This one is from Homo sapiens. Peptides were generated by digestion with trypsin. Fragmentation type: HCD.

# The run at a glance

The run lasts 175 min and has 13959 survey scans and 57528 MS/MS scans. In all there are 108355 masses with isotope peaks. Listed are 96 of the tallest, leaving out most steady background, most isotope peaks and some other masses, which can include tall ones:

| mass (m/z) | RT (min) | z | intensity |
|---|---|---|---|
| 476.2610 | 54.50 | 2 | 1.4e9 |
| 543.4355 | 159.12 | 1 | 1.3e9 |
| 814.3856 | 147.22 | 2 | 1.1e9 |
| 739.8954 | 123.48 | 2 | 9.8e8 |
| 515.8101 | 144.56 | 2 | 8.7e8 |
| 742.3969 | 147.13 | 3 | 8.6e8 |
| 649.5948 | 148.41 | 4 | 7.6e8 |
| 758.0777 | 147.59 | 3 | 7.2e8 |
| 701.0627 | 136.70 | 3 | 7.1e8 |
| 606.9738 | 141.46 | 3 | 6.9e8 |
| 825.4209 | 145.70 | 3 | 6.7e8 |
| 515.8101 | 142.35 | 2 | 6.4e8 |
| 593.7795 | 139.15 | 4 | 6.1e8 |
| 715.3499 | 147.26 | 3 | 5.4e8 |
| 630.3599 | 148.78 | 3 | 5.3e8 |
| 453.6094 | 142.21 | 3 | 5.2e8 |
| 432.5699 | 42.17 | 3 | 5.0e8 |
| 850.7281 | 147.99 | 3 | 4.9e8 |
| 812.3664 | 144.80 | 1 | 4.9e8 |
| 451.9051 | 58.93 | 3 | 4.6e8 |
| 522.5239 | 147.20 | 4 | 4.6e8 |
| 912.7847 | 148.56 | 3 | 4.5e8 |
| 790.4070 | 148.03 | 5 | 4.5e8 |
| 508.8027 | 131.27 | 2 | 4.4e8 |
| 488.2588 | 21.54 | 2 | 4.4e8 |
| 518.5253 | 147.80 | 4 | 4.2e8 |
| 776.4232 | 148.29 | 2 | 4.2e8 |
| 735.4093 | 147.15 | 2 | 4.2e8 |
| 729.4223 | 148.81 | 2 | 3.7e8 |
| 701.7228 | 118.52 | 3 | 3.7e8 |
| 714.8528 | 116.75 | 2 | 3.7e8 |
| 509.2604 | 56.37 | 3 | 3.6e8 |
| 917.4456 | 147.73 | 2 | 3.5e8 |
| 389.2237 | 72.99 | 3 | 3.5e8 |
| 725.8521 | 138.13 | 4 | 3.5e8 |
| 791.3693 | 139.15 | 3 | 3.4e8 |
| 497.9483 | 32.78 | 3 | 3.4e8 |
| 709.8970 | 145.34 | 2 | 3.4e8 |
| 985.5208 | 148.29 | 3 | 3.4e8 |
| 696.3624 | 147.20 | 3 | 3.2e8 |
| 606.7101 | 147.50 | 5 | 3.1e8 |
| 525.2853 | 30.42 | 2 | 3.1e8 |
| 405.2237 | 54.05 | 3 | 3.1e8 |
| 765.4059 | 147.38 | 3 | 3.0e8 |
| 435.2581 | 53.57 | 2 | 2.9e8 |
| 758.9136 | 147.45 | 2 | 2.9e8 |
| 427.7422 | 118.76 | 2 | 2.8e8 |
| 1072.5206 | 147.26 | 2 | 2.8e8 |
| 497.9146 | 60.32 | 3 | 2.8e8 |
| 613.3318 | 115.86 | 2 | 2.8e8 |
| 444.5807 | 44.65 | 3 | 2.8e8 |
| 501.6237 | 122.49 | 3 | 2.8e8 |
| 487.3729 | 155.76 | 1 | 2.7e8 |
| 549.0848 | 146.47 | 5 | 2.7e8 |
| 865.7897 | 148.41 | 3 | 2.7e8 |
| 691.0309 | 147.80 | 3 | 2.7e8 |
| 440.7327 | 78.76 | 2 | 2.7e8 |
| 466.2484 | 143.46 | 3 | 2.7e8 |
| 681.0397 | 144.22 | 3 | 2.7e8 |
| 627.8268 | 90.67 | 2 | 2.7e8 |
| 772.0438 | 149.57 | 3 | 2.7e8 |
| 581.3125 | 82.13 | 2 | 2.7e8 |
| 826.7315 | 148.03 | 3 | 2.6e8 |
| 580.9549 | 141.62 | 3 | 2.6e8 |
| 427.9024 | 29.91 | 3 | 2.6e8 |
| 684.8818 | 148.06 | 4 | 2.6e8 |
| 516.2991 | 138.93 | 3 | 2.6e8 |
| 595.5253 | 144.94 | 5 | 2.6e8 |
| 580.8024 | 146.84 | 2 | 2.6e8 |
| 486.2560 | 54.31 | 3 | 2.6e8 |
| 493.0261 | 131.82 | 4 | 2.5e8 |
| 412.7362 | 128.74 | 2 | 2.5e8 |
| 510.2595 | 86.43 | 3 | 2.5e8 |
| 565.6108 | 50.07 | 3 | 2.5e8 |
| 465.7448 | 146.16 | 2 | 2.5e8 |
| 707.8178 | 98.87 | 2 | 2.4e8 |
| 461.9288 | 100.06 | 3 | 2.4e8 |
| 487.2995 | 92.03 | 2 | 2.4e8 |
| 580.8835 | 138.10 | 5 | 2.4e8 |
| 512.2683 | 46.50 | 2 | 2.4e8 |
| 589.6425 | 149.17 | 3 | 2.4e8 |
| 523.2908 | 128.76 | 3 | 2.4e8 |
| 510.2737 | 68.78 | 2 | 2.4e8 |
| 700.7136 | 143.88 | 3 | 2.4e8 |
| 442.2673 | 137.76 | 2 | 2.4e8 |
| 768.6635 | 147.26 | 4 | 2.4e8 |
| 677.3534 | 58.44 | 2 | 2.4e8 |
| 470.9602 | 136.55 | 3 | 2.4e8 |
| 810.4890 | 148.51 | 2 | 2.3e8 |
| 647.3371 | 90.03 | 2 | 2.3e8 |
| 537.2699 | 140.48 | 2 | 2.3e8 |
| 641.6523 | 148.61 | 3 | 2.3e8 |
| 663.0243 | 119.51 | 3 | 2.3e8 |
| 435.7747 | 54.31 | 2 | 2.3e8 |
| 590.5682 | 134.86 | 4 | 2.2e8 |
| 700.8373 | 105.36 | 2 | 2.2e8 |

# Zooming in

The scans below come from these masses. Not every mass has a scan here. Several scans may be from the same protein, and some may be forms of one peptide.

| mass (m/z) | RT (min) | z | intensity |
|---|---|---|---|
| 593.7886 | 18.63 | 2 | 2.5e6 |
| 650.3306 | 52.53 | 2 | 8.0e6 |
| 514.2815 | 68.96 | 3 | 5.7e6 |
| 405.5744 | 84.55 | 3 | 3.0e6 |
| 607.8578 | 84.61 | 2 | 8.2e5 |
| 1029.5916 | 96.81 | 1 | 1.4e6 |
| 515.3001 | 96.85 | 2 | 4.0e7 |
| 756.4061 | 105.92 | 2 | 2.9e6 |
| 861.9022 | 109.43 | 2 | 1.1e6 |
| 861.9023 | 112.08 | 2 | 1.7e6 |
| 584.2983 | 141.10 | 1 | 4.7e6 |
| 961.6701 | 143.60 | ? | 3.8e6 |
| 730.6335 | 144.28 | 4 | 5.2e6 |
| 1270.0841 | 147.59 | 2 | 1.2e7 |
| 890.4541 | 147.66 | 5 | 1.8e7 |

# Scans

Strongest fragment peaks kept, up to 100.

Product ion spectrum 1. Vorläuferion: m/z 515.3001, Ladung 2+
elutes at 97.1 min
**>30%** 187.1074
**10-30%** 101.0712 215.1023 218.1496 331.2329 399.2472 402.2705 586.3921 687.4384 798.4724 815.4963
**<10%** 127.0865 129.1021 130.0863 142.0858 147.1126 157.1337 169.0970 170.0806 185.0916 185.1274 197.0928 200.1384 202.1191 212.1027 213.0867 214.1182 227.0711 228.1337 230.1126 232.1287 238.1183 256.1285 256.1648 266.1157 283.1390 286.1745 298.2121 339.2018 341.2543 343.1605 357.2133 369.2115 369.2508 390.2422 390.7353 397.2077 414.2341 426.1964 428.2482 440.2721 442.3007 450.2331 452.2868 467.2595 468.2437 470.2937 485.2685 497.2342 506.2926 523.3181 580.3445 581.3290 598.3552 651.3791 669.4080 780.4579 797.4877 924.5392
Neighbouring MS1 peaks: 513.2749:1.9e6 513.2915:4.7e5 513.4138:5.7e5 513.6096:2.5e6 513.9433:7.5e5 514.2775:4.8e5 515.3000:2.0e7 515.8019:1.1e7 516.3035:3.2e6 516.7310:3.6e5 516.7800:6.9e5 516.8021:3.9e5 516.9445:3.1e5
What it could be:
1) DVQTALALAK: almost certain, 99%
Protein: 3-hydroxyacyl-CoA dehydrogenase type-2 (HSD17B10, Q99714)
Peak labels: 101.0712 = Imm-Q, 129.1021 = y1-H2O, 130.0863 = y1-NH3, 147.1126 = y1, 157.1337 = AL-CO internal, 185.1274 = AL internal, 187.1074 = a2, 197.0928 = b2-H2O, 200.1384 = y2-H2O, 202.1191 = QT-CO internal, 212.1027 = QT-H2O internal, 215.1023 = b2, 218.1496 = y2, 228.1337 = VQ internal, 230.1126 = QT internal, 256.1648 = ALA internal, 286.1745 = TAL internal, 298.2121 = LAL internal, 331.2329 = y3, 343.1605 = b3, 357.2133 = TALA internal, 369.2508 = ALAL internal, 399.2472 = y8-H2O²⁺, 402.2705 = y4, 414.2341 = QTAL internal, 426.1964 = b4-H2O, 497.2342 = b5-H2O, 506.2926 = p-H2O²⁺, 586.3921 = y6, 687.4384 = y7, 797.4877 = y8-H2O, 798.4724 = y8-NH3, 815.4963 = y8

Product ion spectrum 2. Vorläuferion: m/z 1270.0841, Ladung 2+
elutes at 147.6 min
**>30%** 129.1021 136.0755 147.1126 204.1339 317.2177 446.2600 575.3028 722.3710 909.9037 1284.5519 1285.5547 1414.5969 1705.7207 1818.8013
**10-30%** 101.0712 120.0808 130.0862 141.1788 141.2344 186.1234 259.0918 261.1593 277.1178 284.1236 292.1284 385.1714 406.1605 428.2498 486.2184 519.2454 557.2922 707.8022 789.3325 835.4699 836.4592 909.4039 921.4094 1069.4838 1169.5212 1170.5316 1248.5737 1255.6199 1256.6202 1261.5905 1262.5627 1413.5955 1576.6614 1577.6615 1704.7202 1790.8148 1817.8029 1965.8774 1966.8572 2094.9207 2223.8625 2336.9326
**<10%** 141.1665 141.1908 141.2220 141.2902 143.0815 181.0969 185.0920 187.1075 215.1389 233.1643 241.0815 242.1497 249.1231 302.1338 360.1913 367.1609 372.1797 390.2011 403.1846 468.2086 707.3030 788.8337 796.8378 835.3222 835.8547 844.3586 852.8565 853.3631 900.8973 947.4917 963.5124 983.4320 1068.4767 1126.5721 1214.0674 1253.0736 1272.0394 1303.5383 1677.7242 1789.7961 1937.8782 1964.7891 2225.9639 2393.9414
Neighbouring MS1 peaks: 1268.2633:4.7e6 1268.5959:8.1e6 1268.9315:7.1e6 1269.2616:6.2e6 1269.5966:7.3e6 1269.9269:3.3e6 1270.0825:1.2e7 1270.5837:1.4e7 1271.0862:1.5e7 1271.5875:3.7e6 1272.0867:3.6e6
What it could be:
1) [+42.0106]-ASTTTC[+57.0215]TRFTDEYQLFEELGK: almost certain, 99%
Protein: Calcium/calmodulin-dependent protein kinase type II subunit delta (CAMK2D, Q13557)
Peak labels: 101.0712 = Imm-Q, 120.0808 = Imm-F, 129.1021 = y1-H2O, 130.0862 = y1-NH3, 136.0755 = Imm-Y, 147.1126 = y1, 186.1234 = y2-H2O, 187.1075 = y2-NH3, 204.1339 = y2, 233.1643 = LF-CO internal, 241.0815 = EE-H2O internal, 242.1497 = QL internal, 249.1231 = FT internal, 259.0918 = EE internal, 261.1593 = LF internal, 277.1178 = FE internal, 284.1236 = b3-H2O, 292.1284 = YQ internal, 302.1338 = b3, 317.2177 = y3, 385.1714 = b4-H2O, 390.2011 = LFE internal, 403.1846 = b4, 406.1605 = FEE internal, 428.2498 = y4-H2O, 446.2600 = y4, 486.2184 = b5-H2O, 519.2454 = LFEE internal, 557.2922 = y5-H2O, 575.3028 = y5, 707.3030 = b12²⁺, 707.8022 = b12²⁺ 13C, 722.3710 = y6, 788.8337 = b13²⁺, 852.8565 = b14²⁺, 900.8973 = b15-NH3²⁺, 909.4039 = b15²⁺, 921.4094 = b8, 963.5124 = y8, 1068.4767 = b9, 1069.4838 = b9 13C, 1126.5721 = y9, 1169.5212 = b10, 1170.5316 = b10 13C, 1255.6199 = y10, 1256.6202 = y10 13C, 1284.5519 = b11, 1285.5547 = b11 13C, 1413.5955 = b12, 1414.5969 = b12 13C, 1576.6614 = b13, 1704.7202 = b14, 1789.7961 = a15, 1817.8029 = b15

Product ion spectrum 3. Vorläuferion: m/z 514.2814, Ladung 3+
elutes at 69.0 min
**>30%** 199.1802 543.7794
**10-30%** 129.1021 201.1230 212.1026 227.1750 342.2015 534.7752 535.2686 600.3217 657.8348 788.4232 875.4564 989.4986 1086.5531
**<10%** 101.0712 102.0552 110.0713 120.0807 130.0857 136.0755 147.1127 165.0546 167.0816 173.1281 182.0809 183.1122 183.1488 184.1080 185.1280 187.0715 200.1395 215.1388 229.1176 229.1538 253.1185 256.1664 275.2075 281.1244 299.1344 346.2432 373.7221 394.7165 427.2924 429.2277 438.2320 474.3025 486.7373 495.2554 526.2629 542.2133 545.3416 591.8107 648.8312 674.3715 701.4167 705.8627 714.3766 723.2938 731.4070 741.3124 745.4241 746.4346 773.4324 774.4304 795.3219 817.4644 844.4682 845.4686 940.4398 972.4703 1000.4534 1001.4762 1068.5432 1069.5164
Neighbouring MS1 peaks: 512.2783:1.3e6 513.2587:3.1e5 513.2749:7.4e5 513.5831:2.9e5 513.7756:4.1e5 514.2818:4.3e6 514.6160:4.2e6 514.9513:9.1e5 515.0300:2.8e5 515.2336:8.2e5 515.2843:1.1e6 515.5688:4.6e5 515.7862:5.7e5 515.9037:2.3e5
What it could be:
1) LLDLPNSGGEAQAKK: almost certain, 99%
Protein: 3-hydroxyacyl-CoA dehydrogenase type-2 (HSD17B10, Q99714)
Peak labels: 101.0712 = Imm-Q, 102.0552 = Imm-E, 129.1021 = y1-H2O, 130.0857 = y1-NH3, 147.1127 = y1, 184.1080 = PN-CO internal, 187.0715 = GE internal, 199.1802 = a2, 200.1395 = AK internal, 201.1230 = LD-CO internal, 212.1026 = PN internal, 227.1750 = b2, 229.1176 = LD internal, 275.2075 = y2, 281.1244 = PNS-H2O internal, 299.1344 = PNS internal, 342.2015 = b3, 346.2432 = y3, 394.7165 = y8²⁺, 429.2277 = y9-H2O²⁺, 438.2320 = y9²⁺, 474.3025 = y4, 486.7373 = y10-NH3²⁺, 495.2554 = y10²⁺, 534.7752 = y11-H2O²⁺, 535.2686 = y11-NH3²⁺, 543.7794 = y11²⁺, 545.3416 = y5, 591.8107 = y12-NH3²⁺, 600.3217 = y12²⁺, 648.8312 = y13-H2O²⁺, 657.8348 = y13²⁺, 705.8627 = y14-NH3²⁺, 714.3766 = y14²⁺, 731.4070 = y7, 788.4232 = y8, 875.4564 = y9, 972.4703 = y10-NH3, 989.4986 = y10, 1068.5432 = y11-H2O, 1069.5164 = y11-NH3, 1086.5531 = y11

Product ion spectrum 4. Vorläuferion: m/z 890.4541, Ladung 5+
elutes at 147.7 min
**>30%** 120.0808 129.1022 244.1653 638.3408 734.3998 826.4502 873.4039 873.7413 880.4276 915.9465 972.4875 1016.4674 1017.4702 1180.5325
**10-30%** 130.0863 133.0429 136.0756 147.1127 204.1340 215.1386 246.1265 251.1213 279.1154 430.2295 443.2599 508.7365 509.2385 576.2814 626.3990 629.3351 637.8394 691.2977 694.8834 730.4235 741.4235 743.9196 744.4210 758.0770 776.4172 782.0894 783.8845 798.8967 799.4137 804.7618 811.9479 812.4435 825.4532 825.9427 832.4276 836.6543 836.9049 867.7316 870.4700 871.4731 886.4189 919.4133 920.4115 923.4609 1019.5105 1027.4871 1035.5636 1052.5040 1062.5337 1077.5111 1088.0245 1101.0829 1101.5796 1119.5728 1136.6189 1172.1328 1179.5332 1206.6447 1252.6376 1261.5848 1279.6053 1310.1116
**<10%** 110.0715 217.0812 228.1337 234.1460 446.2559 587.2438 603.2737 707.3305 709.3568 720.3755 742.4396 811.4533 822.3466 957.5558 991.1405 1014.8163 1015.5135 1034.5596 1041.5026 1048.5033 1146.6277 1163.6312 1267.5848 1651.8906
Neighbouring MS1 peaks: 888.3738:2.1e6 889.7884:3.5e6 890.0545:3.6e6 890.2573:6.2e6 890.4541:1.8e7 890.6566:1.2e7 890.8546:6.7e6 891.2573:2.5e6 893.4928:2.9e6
What it could be:
1) SNKPIHTIILNPHVHLVGDDAAC[+57.0215]IAYIRLTQYMDGSGMPK via the M+2 peak: highly likely, 85%
2) SNKPIHTIILN[+0.9840]PHVHLVGDDAAC[+57.0215]IAYIRLTQYMDGSGMPK via the M+1 peak: less likely, 5%
Protein: Calcium/calmodulin-dependent protein kinase type II subunit delta (CAMK2D, Q13557)
Peak labels under the best match: 110.0715 = Imm-H, 129.1022 = y1-H2O, 130.0863 = y1-NH3, 133.0429 = Imm-C(cam), 136.0756 = Imm-Y, 147.1127 = y1, 244.1653 = y2, 446.2559 = b8²⁺, 576.2814 = y6, 734.3998 = b20³⁺, 758.0770 = b21³⁺, 798.8967 = y14²⁺, 822.3466 = y8, 880.4276 = y15²⁺, 915.9465 = y16²⁺, 957.5558 = b17²⁺, 972.4875 = y17²⁺, 1052.5040 = y18²⁺, 1088.0245 = y19²⁺, 1136.6189 = b21²⁺, 1172.1328 = b22²⁺

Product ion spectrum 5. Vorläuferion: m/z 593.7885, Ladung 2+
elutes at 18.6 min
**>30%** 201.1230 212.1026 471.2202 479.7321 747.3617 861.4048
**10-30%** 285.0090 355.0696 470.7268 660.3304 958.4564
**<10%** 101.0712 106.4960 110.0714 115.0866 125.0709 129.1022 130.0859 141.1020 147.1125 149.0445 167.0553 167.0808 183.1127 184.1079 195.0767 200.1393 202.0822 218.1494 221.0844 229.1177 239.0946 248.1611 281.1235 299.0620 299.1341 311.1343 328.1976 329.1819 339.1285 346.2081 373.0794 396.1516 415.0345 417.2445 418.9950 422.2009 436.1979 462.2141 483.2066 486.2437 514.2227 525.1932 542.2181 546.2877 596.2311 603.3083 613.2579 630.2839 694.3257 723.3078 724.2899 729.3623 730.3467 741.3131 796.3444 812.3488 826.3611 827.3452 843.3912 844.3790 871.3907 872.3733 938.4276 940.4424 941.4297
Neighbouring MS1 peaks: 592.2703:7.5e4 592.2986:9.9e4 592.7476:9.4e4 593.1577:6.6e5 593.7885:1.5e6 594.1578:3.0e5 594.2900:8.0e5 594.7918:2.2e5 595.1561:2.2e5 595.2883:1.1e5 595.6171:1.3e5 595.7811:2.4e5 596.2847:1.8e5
What it could be:
1) DLPNSGGEAQAK: almost certain, 99%
Protein: 3-hydroxyacyl-CoA dehydrogenase type-2 (HSD17B10, Q99714)
Peak labels: 101.0712 = Imm-Q, 129.1022 = y1-H2O, 130.0859 = y1-NH3, 147.1125 = y1, 184.1079 = PN-CO internal, 200.1393 = y2-H2O, 201.1230 = a2, 202.0822 = NS internal, 212.1026 = PN internal, 218.1494 = y2, 229.1177 = b2, 281.1235 = PNS-H2O internal, 299.1341 = PNS internal, 328.1976 = y3-H2O, 329.1819 = y3-NH3, 346.2081 = y3, 417.2445 = y4, 422.2009 = b4-H2O, 470.7268 = y10-H2O²⁺, 471.2202 = y10-NH3²⁺, 479.7321 = y10²⁺, 542.2181 = PNSGGE internal, 546.2877 = y5, 603.3083 = y6, 660.3304 = y7, 747.3617 = y8, 843.3912 = y9-H2O, 844.3790 = y9-NH3, 861.4048 = y9, 940.4424 = y10-H2O, 941.4297 = y10-NH3, 958.4564 = y10

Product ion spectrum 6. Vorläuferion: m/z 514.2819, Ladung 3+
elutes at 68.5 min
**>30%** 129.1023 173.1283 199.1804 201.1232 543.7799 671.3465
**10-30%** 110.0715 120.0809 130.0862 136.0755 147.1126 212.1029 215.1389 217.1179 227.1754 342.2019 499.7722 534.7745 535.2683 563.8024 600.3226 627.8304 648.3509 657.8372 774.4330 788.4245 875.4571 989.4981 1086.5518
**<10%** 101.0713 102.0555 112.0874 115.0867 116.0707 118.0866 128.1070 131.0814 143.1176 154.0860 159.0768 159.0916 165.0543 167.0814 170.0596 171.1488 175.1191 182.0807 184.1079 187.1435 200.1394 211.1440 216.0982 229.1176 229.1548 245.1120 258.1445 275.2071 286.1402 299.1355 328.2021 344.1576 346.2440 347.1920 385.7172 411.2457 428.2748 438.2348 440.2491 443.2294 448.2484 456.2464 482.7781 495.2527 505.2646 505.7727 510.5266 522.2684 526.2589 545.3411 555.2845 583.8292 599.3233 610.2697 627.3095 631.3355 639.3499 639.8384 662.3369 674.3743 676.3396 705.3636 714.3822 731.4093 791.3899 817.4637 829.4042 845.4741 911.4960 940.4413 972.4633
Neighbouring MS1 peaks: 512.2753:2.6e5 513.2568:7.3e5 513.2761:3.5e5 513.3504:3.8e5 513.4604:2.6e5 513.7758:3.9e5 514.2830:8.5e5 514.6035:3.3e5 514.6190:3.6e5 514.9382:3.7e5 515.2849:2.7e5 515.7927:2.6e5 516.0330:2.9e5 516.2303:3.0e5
The same precursor as scan 3. The peaks in common include that scan's y9²⁺, y10, y10²⁺, y11, y11²⁺, y12²⁺, y13²⁺ and y14²⁺.
What it could be:
1) LLDLPNSGGEAQAKK: almost certain, 99%
Protein: 3-hydroxyacyl-CoA dehydrogenase type-2 (HSD17B10, Q99714)
Peak labels: 101.0713 = Imm-Q, 102.0555 = Imm-E, 129.1023 = y1-H2O, 130.0862 = y1-NH3, 147.1126 = y1, 199.1804 = a2, 227.1754 = b2, 275.2071 = y2, 299.1355 = PNS internal, 342.2019 = b3, 346.2440 = y3, 438.2348 = y9²⁺, 495.2527 = y10²⁺, 534.7745 = y11-H2O²⁺, 535.2683 = y11-NH3²⁺, 543.7799 = y11²⁺, 545.3411 = y5, 600.3226 = y12²⁺, 657.8372 = y13²⁺, 714.3822 = y14²⁺, 731.4093 = y7, 788.4245 = y8, 875.4571 = y9, 989.4981 = y10, 1086.5518 = y11

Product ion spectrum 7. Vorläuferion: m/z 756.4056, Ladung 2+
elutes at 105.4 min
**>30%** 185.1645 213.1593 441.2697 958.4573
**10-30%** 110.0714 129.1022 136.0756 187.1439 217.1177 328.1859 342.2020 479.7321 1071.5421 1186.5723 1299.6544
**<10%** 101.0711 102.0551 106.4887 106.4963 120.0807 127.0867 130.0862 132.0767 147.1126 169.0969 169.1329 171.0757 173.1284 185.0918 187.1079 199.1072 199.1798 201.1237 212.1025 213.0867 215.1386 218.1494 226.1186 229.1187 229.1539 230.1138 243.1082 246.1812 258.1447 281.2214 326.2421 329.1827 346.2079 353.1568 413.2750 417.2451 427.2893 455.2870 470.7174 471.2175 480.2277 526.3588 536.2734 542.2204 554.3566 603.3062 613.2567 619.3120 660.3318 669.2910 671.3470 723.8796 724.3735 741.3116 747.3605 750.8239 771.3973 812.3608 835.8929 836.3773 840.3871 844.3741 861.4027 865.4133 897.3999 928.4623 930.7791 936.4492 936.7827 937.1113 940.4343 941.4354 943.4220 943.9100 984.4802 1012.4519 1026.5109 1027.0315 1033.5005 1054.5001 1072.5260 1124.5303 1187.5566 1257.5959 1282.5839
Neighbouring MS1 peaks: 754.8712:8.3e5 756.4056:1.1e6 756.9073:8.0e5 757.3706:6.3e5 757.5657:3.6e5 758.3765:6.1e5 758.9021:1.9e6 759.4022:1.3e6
Compared with scan 5, the neutral mass is about 325.23 Da heavier. Recurring here: that scan's y3, y4, y6, y7, y8, y9, y10 and y10²⁺. Shifted by that mass: scan 5's b2 to 554.3566 (b5 here).
What it could be:
1) VLLDLPNSGGEAQAK: almost certain, 99%
Protein: 3-hydroxyacyl-CoA dehydrogenase type-2 (HSD17B10, Q99714)
Peak labels: 101.0711 = Imm-Q, 102.0551 = Imm-E, 129.1022 = y1-H2O, 130.0862 = y1-NH3, 147.1126 = y1, 185.1645 = a2, 201.1237 = y2-NH3, 212.1025 = PN internal, 213.1593 = b2, 218.1494 = y2, 229.1187 = LD internal, 326.2421 = b3, 329.1827 = y3-NH3, 342.2020 = LLD internal, 346.2079 = y3, 413.2750 = a4, 417.2451 = y4, 441.2697 = b4, 455.2870 = LLDL internal, 471.2175 = y10-NH3²⁺, 479.7321 = y10²⁺, 526.3588 = a5, 536.2734 = y11²⁺, 542.2204 = PNSGGE internal, 554.3566 = b5, 603.3062 = y6, 660.3318 = y7, 747.3605 = y8, 844.3741 = y9-NH3, 861.4027 = y9, 941.4354 = y10-NH3, 958.4573 = y10, 1071.5421 = y11, 1186.5723 = y12, 1299.6544 = y13

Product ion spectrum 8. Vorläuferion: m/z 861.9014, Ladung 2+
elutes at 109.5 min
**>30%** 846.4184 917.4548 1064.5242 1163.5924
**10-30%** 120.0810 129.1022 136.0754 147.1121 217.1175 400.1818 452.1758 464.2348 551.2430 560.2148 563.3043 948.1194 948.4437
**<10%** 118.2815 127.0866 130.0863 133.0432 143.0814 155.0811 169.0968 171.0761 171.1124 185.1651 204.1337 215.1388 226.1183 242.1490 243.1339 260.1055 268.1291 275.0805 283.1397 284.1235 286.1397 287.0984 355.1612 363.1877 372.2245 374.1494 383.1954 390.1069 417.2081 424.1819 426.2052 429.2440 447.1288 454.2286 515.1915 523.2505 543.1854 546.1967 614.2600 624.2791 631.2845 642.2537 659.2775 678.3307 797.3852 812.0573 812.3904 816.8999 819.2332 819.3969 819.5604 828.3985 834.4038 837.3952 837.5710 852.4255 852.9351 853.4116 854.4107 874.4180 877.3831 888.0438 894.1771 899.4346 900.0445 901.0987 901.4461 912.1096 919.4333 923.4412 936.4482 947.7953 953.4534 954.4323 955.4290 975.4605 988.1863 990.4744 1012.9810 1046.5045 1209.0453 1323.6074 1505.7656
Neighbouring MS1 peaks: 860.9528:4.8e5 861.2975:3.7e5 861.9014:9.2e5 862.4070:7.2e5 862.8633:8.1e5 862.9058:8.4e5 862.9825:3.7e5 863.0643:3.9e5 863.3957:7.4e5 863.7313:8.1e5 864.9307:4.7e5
What it could be:
1) LGN[+0.9840]NC[+57.0215]VFAPADVTSEK: highly likely, 95%
2) LGNN[+0.9840]C[+57.0215]VFAPADVTSEK: less likely, 5%
Protein: 3-hydroxyacyl-CoA dehydrogenase type-2 (HSD17B10, Q99714)
Peak labels under the best match: 120.0810 = Imm-F, 129.1022 = y1-H2O, 130.0863 = y1-NH3, 133.0432 = Imm-C(cam), 147.1121 = y1, 169.0968 = AP internal, 171.1124 = b2, 260.1055 = C[+57.0215]V internal, 268.1291 = b3-H2O, 275.0805 = NC[+57.0215] internal, 284.1235 = PAD internal, 286.1397 = b3, 287.0984 = GN[+0.9840]N internal, 355.1612 = APAD internal, 363.1877 = y3, 374.1494 = NC[+57.0215]V internal, 390.1069 = N[+0.9840]NC[+57.0215] internal, 400.1818 = b4, 447.1288 = GN[+0.9840]NC[+57.0215] internal, 464.2348 = y4, 543.1854 = b5-NH3, 560.2148 = b5, 563.3043 = y5, 631.2845 = a6, 642.2537 = b6-NH3, 659.2775 = b6, 678.3307 = y6, 828.3985 = y8-H2O, 846.4184 = y8, 877.3831 = b8, 899.4346 = y9-H2O, 917.4548 = y9, 1046.5045 = y10-H2O, 1064.5242 = y10, 1163.5924 = y11, 1323.6074 = y12

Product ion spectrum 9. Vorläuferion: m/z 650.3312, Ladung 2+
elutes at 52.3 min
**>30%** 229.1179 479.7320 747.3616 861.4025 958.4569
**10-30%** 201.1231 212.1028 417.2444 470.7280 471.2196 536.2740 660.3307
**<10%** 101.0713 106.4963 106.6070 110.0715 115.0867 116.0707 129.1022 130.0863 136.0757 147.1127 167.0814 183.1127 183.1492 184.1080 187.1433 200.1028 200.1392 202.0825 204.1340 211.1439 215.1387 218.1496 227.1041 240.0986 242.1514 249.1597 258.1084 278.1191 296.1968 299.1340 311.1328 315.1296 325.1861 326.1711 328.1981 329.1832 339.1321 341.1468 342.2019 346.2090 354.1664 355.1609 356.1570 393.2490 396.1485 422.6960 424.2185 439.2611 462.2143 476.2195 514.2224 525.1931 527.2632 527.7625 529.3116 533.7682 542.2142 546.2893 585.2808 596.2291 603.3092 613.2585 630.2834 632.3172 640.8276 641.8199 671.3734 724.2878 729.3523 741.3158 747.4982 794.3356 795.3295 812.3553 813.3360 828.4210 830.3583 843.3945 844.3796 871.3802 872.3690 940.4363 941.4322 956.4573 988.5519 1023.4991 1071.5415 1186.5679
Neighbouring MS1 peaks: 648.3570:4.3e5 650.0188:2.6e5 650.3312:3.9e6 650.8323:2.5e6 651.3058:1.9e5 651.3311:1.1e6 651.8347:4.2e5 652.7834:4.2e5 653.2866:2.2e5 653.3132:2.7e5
Against scan 5, the neutral mass is about 113.09 Da heavier. Recurring here: scan 5's y4, y5, y6, y7, y8, y9, y10 and y10²⁺. Moved by the same mass: that scan's b2 to 342.2019 (b3 here).
What it could be:
1) LDLPNSGGEAQAK: almost certain, 99%
Protein: 3-hydroxyacyl-CoA dehydrogenase type-2 (HSD17B10, Q99714)
Peak labels: 101.0713 = Imm-Q, 129.1022 = y1-H2O, 130.0863 = y1-NH3, 147.1127 = y1, 183.1492 = LP-CO internal, 184.1080 = PN-CO internal, 200.1028 = AQ internal, 200.1392 = y2-H2O, 201.1231 = a2, 202.0825 = NS internal, 211.1439 = LP internal, 212.1028 = PN internal, 218.1496 = y2, 229.1179 = b2, 240.0986 = GEA-H2O internal, 258.1084 = GEA internal, 299.1340 = PNS internal, 315.1296 = GGEA internal, 325.1861 = LPN internal, 326.1711 = DLP internal, 328.1981 = y3-H2O, 329.1832 = y3-NH3, 342.2019 = b3, 346.2090 = y3, 356.1570 = PNSG internal, 417.2444 = y4, 422.6960 = y9-NH3²⁺, 470.7280 = y10-H2O²⁺, 471.2196 = y10-NH3²⁺, 479.7320 = y10²⁺, 527.7625 = y11-NH3²⁺, 536.2740 = y11²⁺, 546.2893 = y5, 603.3092 = y6, 641.8199 = p-NH3²⁺, 660.3307 = y7, 729.3523 = y8-H2O, 747.3616 = y8, 843.3945 = y9-H2O, 844.3796 = y9-NH3, 861.4025 = y9, 941.4322 = y10-NH3, 958.4569 = y10, 1071.5415 = y11, 1186.5679 = y12

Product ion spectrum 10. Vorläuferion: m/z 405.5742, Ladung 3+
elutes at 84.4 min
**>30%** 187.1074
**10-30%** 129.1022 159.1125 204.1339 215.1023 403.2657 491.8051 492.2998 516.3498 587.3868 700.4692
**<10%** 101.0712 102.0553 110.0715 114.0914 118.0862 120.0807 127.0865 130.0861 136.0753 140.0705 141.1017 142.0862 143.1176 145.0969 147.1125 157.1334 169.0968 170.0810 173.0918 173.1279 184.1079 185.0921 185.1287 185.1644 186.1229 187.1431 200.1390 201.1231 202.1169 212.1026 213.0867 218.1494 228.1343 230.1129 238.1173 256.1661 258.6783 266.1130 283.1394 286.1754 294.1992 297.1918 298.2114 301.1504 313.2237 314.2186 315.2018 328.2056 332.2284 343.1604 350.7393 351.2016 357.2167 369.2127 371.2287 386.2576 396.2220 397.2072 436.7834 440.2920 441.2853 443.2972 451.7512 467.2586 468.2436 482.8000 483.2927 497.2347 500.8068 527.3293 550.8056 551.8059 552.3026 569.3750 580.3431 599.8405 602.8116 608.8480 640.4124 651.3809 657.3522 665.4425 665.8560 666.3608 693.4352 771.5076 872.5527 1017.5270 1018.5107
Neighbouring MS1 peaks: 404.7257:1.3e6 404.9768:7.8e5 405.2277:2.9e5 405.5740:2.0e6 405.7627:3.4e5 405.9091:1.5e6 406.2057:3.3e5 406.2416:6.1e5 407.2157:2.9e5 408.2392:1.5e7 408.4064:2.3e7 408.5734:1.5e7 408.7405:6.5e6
Relative to scan 1, the neutral mass is about 185.12 Da heavier. Shared peaks include that scan's b2, b3 and y1. Moved by the same mass: scan 1's y2 to 403.2657 (y4 here), y3 to 516.3498 (y5 here), y4 to 587.3868 (y6 here), y6 to 771.5076 (y8 here), y7 to 872.5527 (y9 here).
What it could be:
1) DVQTALALAKGK: almost certain, 99%
Protein: 3-hydroxyacyl-CoA dehydrogenase type-2 (HSD17B10, Q99714)
Peak labels: 101.0712 = Imm-Q, 129.1022 = y1-H2O, 130.0861 = y1-NH3, 145.0969 = TA-CO internal, 147.1125 = y1, 157.1334 = AL-CO internal, 173.0918 = TA internal, 185.1287 = AL internal, 186.1229 = y2-H2O, 187.1074 = a2, 200.1390 = AK internal, 202.1169 = QT-CO internal, 204.1339 = y2, 212.1026 = QT-H2O internal, 215.1023 = b2, 228.1343 = VQ internal, 230.1129 = QT internal, 256.1661 = ALA internal, 258.6783 = y5²⁺, 283.1394 = QTA-H2O internal, 286.1754 = TAL internal, 294.1992 = y6²⁺, 298.2114 = LAL internal, 301.1504 = QTA internal, 313.2237 = LAK internal, 314.2186 = y3-H2O, 315.2018 = y3-NH3, 332.2284 = y3, 343.1604 = b3, 350.7393 = y7²⁺, 386.2576 = y8²⁺, 403.2657 = y4, 436.7834 = y9²⁺, 491.8051 = y10-H2O²⁺, 492.2998 = y10-NH3²⁺, 497.2347 = b5-H2O, 500.8068 = y10²⁺, 516.3498 = y5, 587.3868 = y6, 700.4692 = y7, 771.5076 = y8, 872.5527 = y9

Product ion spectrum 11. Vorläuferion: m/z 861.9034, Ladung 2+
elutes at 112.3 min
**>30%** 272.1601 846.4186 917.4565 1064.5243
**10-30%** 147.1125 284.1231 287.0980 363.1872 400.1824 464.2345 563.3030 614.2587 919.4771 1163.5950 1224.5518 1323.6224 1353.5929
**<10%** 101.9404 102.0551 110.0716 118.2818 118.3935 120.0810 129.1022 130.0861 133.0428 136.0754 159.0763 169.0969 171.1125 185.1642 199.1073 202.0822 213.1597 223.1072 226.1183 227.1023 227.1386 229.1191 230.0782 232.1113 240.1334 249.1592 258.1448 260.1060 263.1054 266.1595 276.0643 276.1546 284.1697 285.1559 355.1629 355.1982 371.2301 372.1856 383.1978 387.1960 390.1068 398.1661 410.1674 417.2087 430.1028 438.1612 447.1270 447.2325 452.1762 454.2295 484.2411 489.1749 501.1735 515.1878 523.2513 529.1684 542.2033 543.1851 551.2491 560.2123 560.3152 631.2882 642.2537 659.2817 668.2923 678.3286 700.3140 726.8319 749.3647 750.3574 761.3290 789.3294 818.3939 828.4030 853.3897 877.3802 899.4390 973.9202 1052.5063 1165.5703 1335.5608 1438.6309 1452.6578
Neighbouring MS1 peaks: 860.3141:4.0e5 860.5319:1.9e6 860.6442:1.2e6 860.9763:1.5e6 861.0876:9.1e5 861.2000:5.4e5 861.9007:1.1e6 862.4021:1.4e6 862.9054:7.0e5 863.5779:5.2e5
The same precursor as scan 8, but 3 min later. A modification may sit on another residue here, which would move the fragments between the two sites. The peaks in common include that scan's y4, y5, y6, y8, y9, y10, y11 and y12.
What it could be:
1) LGNN[+0.9840]C[+57.0215]VFAPADVTSEK: highly likely, 90%
2) LGN[+0.9840]NC[+57.0215]VFAPADVTSEK: less likely, 10%
Protein: 3-hydroxyacyl-CoA dehydrogenase type-2 (HSD17B10, Q99714)
Peak labels under the best match: 102.0551 = Imm-E, 120.0810 = Imm-F, 129.1022 = y1-H2O, 130.0861 = y1-NH3, 133.0428 = Imm-C(cam), 147.1125 = y1, 169.0969 = AP internal, 171.1125 = b2, 202.0822 = NN[+0.9840]-CO internal, 230.0782 = NN[+0.9840] internal, 232.1113 = C[+57.0215]V-CO internal, 240.1334 = APA internal, 258.1448 = y2-H2O, 260.1060 = C[+57.0215]V internal, 276.0643 = N[+0.9840]C[+57.0215] internal, 276.1546 = y2, 284.1231 = PAD internal, 285.1559 = b3, 287.0980 = GNN[+0.9840] internal, 355.1629 = APAD internal, 363.1872 = y3, 372.1856 = a4, 390.1068 = NN[+0.9840]C[+57.0215] internal, 400.1824 = b4, 447.1270 = GNN[+0.9840]C[+57.0215] internal, 464.2345 = y4, 484.2411 = PADVT internal, 489.1749 = NN[+0.9840]C[+57.0215]V internal, 542.2033 = b5-H2O, 543.1851 = b5-NH3, 560.2123 = b5, 563.3030 = y5, 631.2882 = a6, 642.2537 = b6-NH3, 659.2817 = b6, 678.3286 = y6, 749.3647 = y7, 789.3294 = b7-NH3, 828.4030 = y8-H2O, 846.4186 = y8, 853.3897 = p-NH3²⁺, 877.3802 = b8, 899.4390 = y9-H2O, 917.4565 = y9, 1064.5243 = y10, 1163.5950 = y11, 1323.6224 = y12

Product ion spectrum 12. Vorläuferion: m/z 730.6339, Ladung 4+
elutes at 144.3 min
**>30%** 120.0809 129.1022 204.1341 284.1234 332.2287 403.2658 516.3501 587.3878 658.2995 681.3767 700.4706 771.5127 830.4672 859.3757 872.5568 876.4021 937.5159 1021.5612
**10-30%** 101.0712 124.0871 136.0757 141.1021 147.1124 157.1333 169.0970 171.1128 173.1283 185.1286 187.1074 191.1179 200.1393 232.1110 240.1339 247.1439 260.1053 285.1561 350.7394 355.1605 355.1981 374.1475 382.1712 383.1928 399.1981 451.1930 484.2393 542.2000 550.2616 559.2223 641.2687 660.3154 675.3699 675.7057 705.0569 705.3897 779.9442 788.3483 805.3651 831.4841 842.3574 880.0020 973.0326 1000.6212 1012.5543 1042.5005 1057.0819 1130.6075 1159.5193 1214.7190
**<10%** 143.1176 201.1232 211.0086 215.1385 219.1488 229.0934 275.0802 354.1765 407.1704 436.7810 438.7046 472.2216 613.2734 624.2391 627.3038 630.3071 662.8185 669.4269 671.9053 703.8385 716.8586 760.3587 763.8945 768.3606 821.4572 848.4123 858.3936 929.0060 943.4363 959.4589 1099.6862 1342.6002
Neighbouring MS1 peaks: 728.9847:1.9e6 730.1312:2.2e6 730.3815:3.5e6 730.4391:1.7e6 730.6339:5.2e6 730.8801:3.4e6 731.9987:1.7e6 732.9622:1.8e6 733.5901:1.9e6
What it could be:
1) LGNNC[+57.0215]VFAPADVTSEKDVQTALALAKGK via the M+2 peak: almost certain, 99%
Protein: 3-hydroxyacyl-CoA dehydrogenase type-2 (HSD17B10, Q99714)
Peak labels: 101.0712 = Imm-Q, 120.0809 = Imm-F, 129.1022 = y1-H2O, 141.1021 = AP-CO internal, 143.1176 = a2, 147.1124 = y1, 157.1333 = AL-CO internal, 169.0970 = AP internal, 171.1128 = b2, 173.1283 = VT-CO internal, 185.1286 = AL internal, 187.1074 = y2-NH3, 200.1393 = AK internal, 201.1232 = VT internal, 204.1341 = y2, 219.1488 = VF-CO internal, 229.0934 = NN internal, 232.1110 = C[+57.0215]V-CO internal, 240.1339 = APA internal, 247.1439 = VF internal, 260.1053 = C[+57.0215]V internal, 275.0802 = NC[+57.0215] internal, 284.1234 = PAD internal, 285.1561 = b3, 332.2287 = y3, 350.7394 = y7²⁺, 355.1605 = APAD internal, 374.1475 = NC[+57.0215]V internal, 382.1712 = b4-NH3, 383.1928 = PADV internal, 399.1981 = b4, 403.2658 = y4, 436.7810 = y9²⁺, 484.2393 = PADVT internal, 516.3501 = y5, 542.2000 = b5-NH3, 587.3878 = y6, 630.3071 = a6, 641.2687 = b6-NH3, 658.2995 = b6, 671.9053 = y13²⁺, 681.3767 = y20³⁺, 700.4706 = y7, 705.0569 = y21³⁺, 705.3897 = y21³⁺ 13C, 771.5127 = y8, 779.9442 = y15²⁺, 805.3651 = b7, 821.4572 = y16-H2O²⁺, 830.4672 = y16²⁺, 848.4123 = a8, 858.3936 = b8-H2O, 859.3757 = b8-NH3, 872.5568 = y9, 876.4021 = b8, 880.0020 = y17²⁺, 929.0060 = y18-NH3²⁺, 937.5159 = y18²⁺, 959.4589 = b18²⁺, 973.0326 = y19²⁺, 1000.6212 = y10, 1012.5543 = y20-H2O²⁺, 1021.5612 = y20²⁺, 1057.0819 = y21²⁺, 1099.6862 = y11, 1130.6075 = y22²⁺, 1159.5193 = b11, 1214.7190 = y12, 1342.6002 = b13-NH3

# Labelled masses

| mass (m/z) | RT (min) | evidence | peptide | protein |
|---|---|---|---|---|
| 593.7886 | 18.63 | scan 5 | DLPNSGGEAQAK | HSD17B10 |
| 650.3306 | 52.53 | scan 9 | LDLPNSGGEAQAK | HSD17B10 |
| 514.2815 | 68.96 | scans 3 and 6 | LLDLPNSGGEAQAKK | HSD17B10 |
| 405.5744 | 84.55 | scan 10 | DVQTALALAKGK | HSD17B10 |
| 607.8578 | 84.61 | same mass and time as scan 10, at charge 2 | DVQTALALAKGK | HSD17B10 |
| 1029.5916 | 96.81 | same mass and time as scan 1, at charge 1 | DVQTALALAK | HSD17B10 |
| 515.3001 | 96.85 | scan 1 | DVQTALALAK | HSD17B10 |
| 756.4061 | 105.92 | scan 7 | VLLDLPNSGGEAQAK | HSD17B10 |
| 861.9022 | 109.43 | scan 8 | LGN[+0.9840]NC[+57.0215]VFAPADVTSEK (site uncertain) | HSD17B10 |
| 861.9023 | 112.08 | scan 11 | LGNN[+0.9840]C[+57.0215]VFAPADVTSEK (site uncertain) | HSD17B10 |
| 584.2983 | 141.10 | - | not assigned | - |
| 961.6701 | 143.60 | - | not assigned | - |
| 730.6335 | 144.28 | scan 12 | LGNNC[+57.0215]VFAPADVTSEKDVQTALALAKGK via the M+2 peak | HSD17B10 |
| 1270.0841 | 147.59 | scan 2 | [+42.0106]-ASTTTC[+57.0215]TRFTDEYQLFEELGK | CAMK2D |
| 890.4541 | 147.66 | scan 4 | SNKPIHTIILNPHVHLVGDDAAC[+57.0215]IAYIRLTQYMDGSGMPK via the M+2 peak | CAMK2D |

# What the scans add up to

- Scans 1, 3, 5, 6, 7, 8, 9, 10, 11 and 12: 8 peptides of 3-hydroxyacyl-CoA dehydrogenase type-2 (HSD17B10, Q99714). These scans cover residues 38-81 of its 261 residues.
- Scans 2 and 4: 2 peptides of Calcium/calmodulin-dependent protein kinase type II subunit delta (CAMK2D, Q13557). These scans cover residues 2-22 and 406-445 of its 499 residues.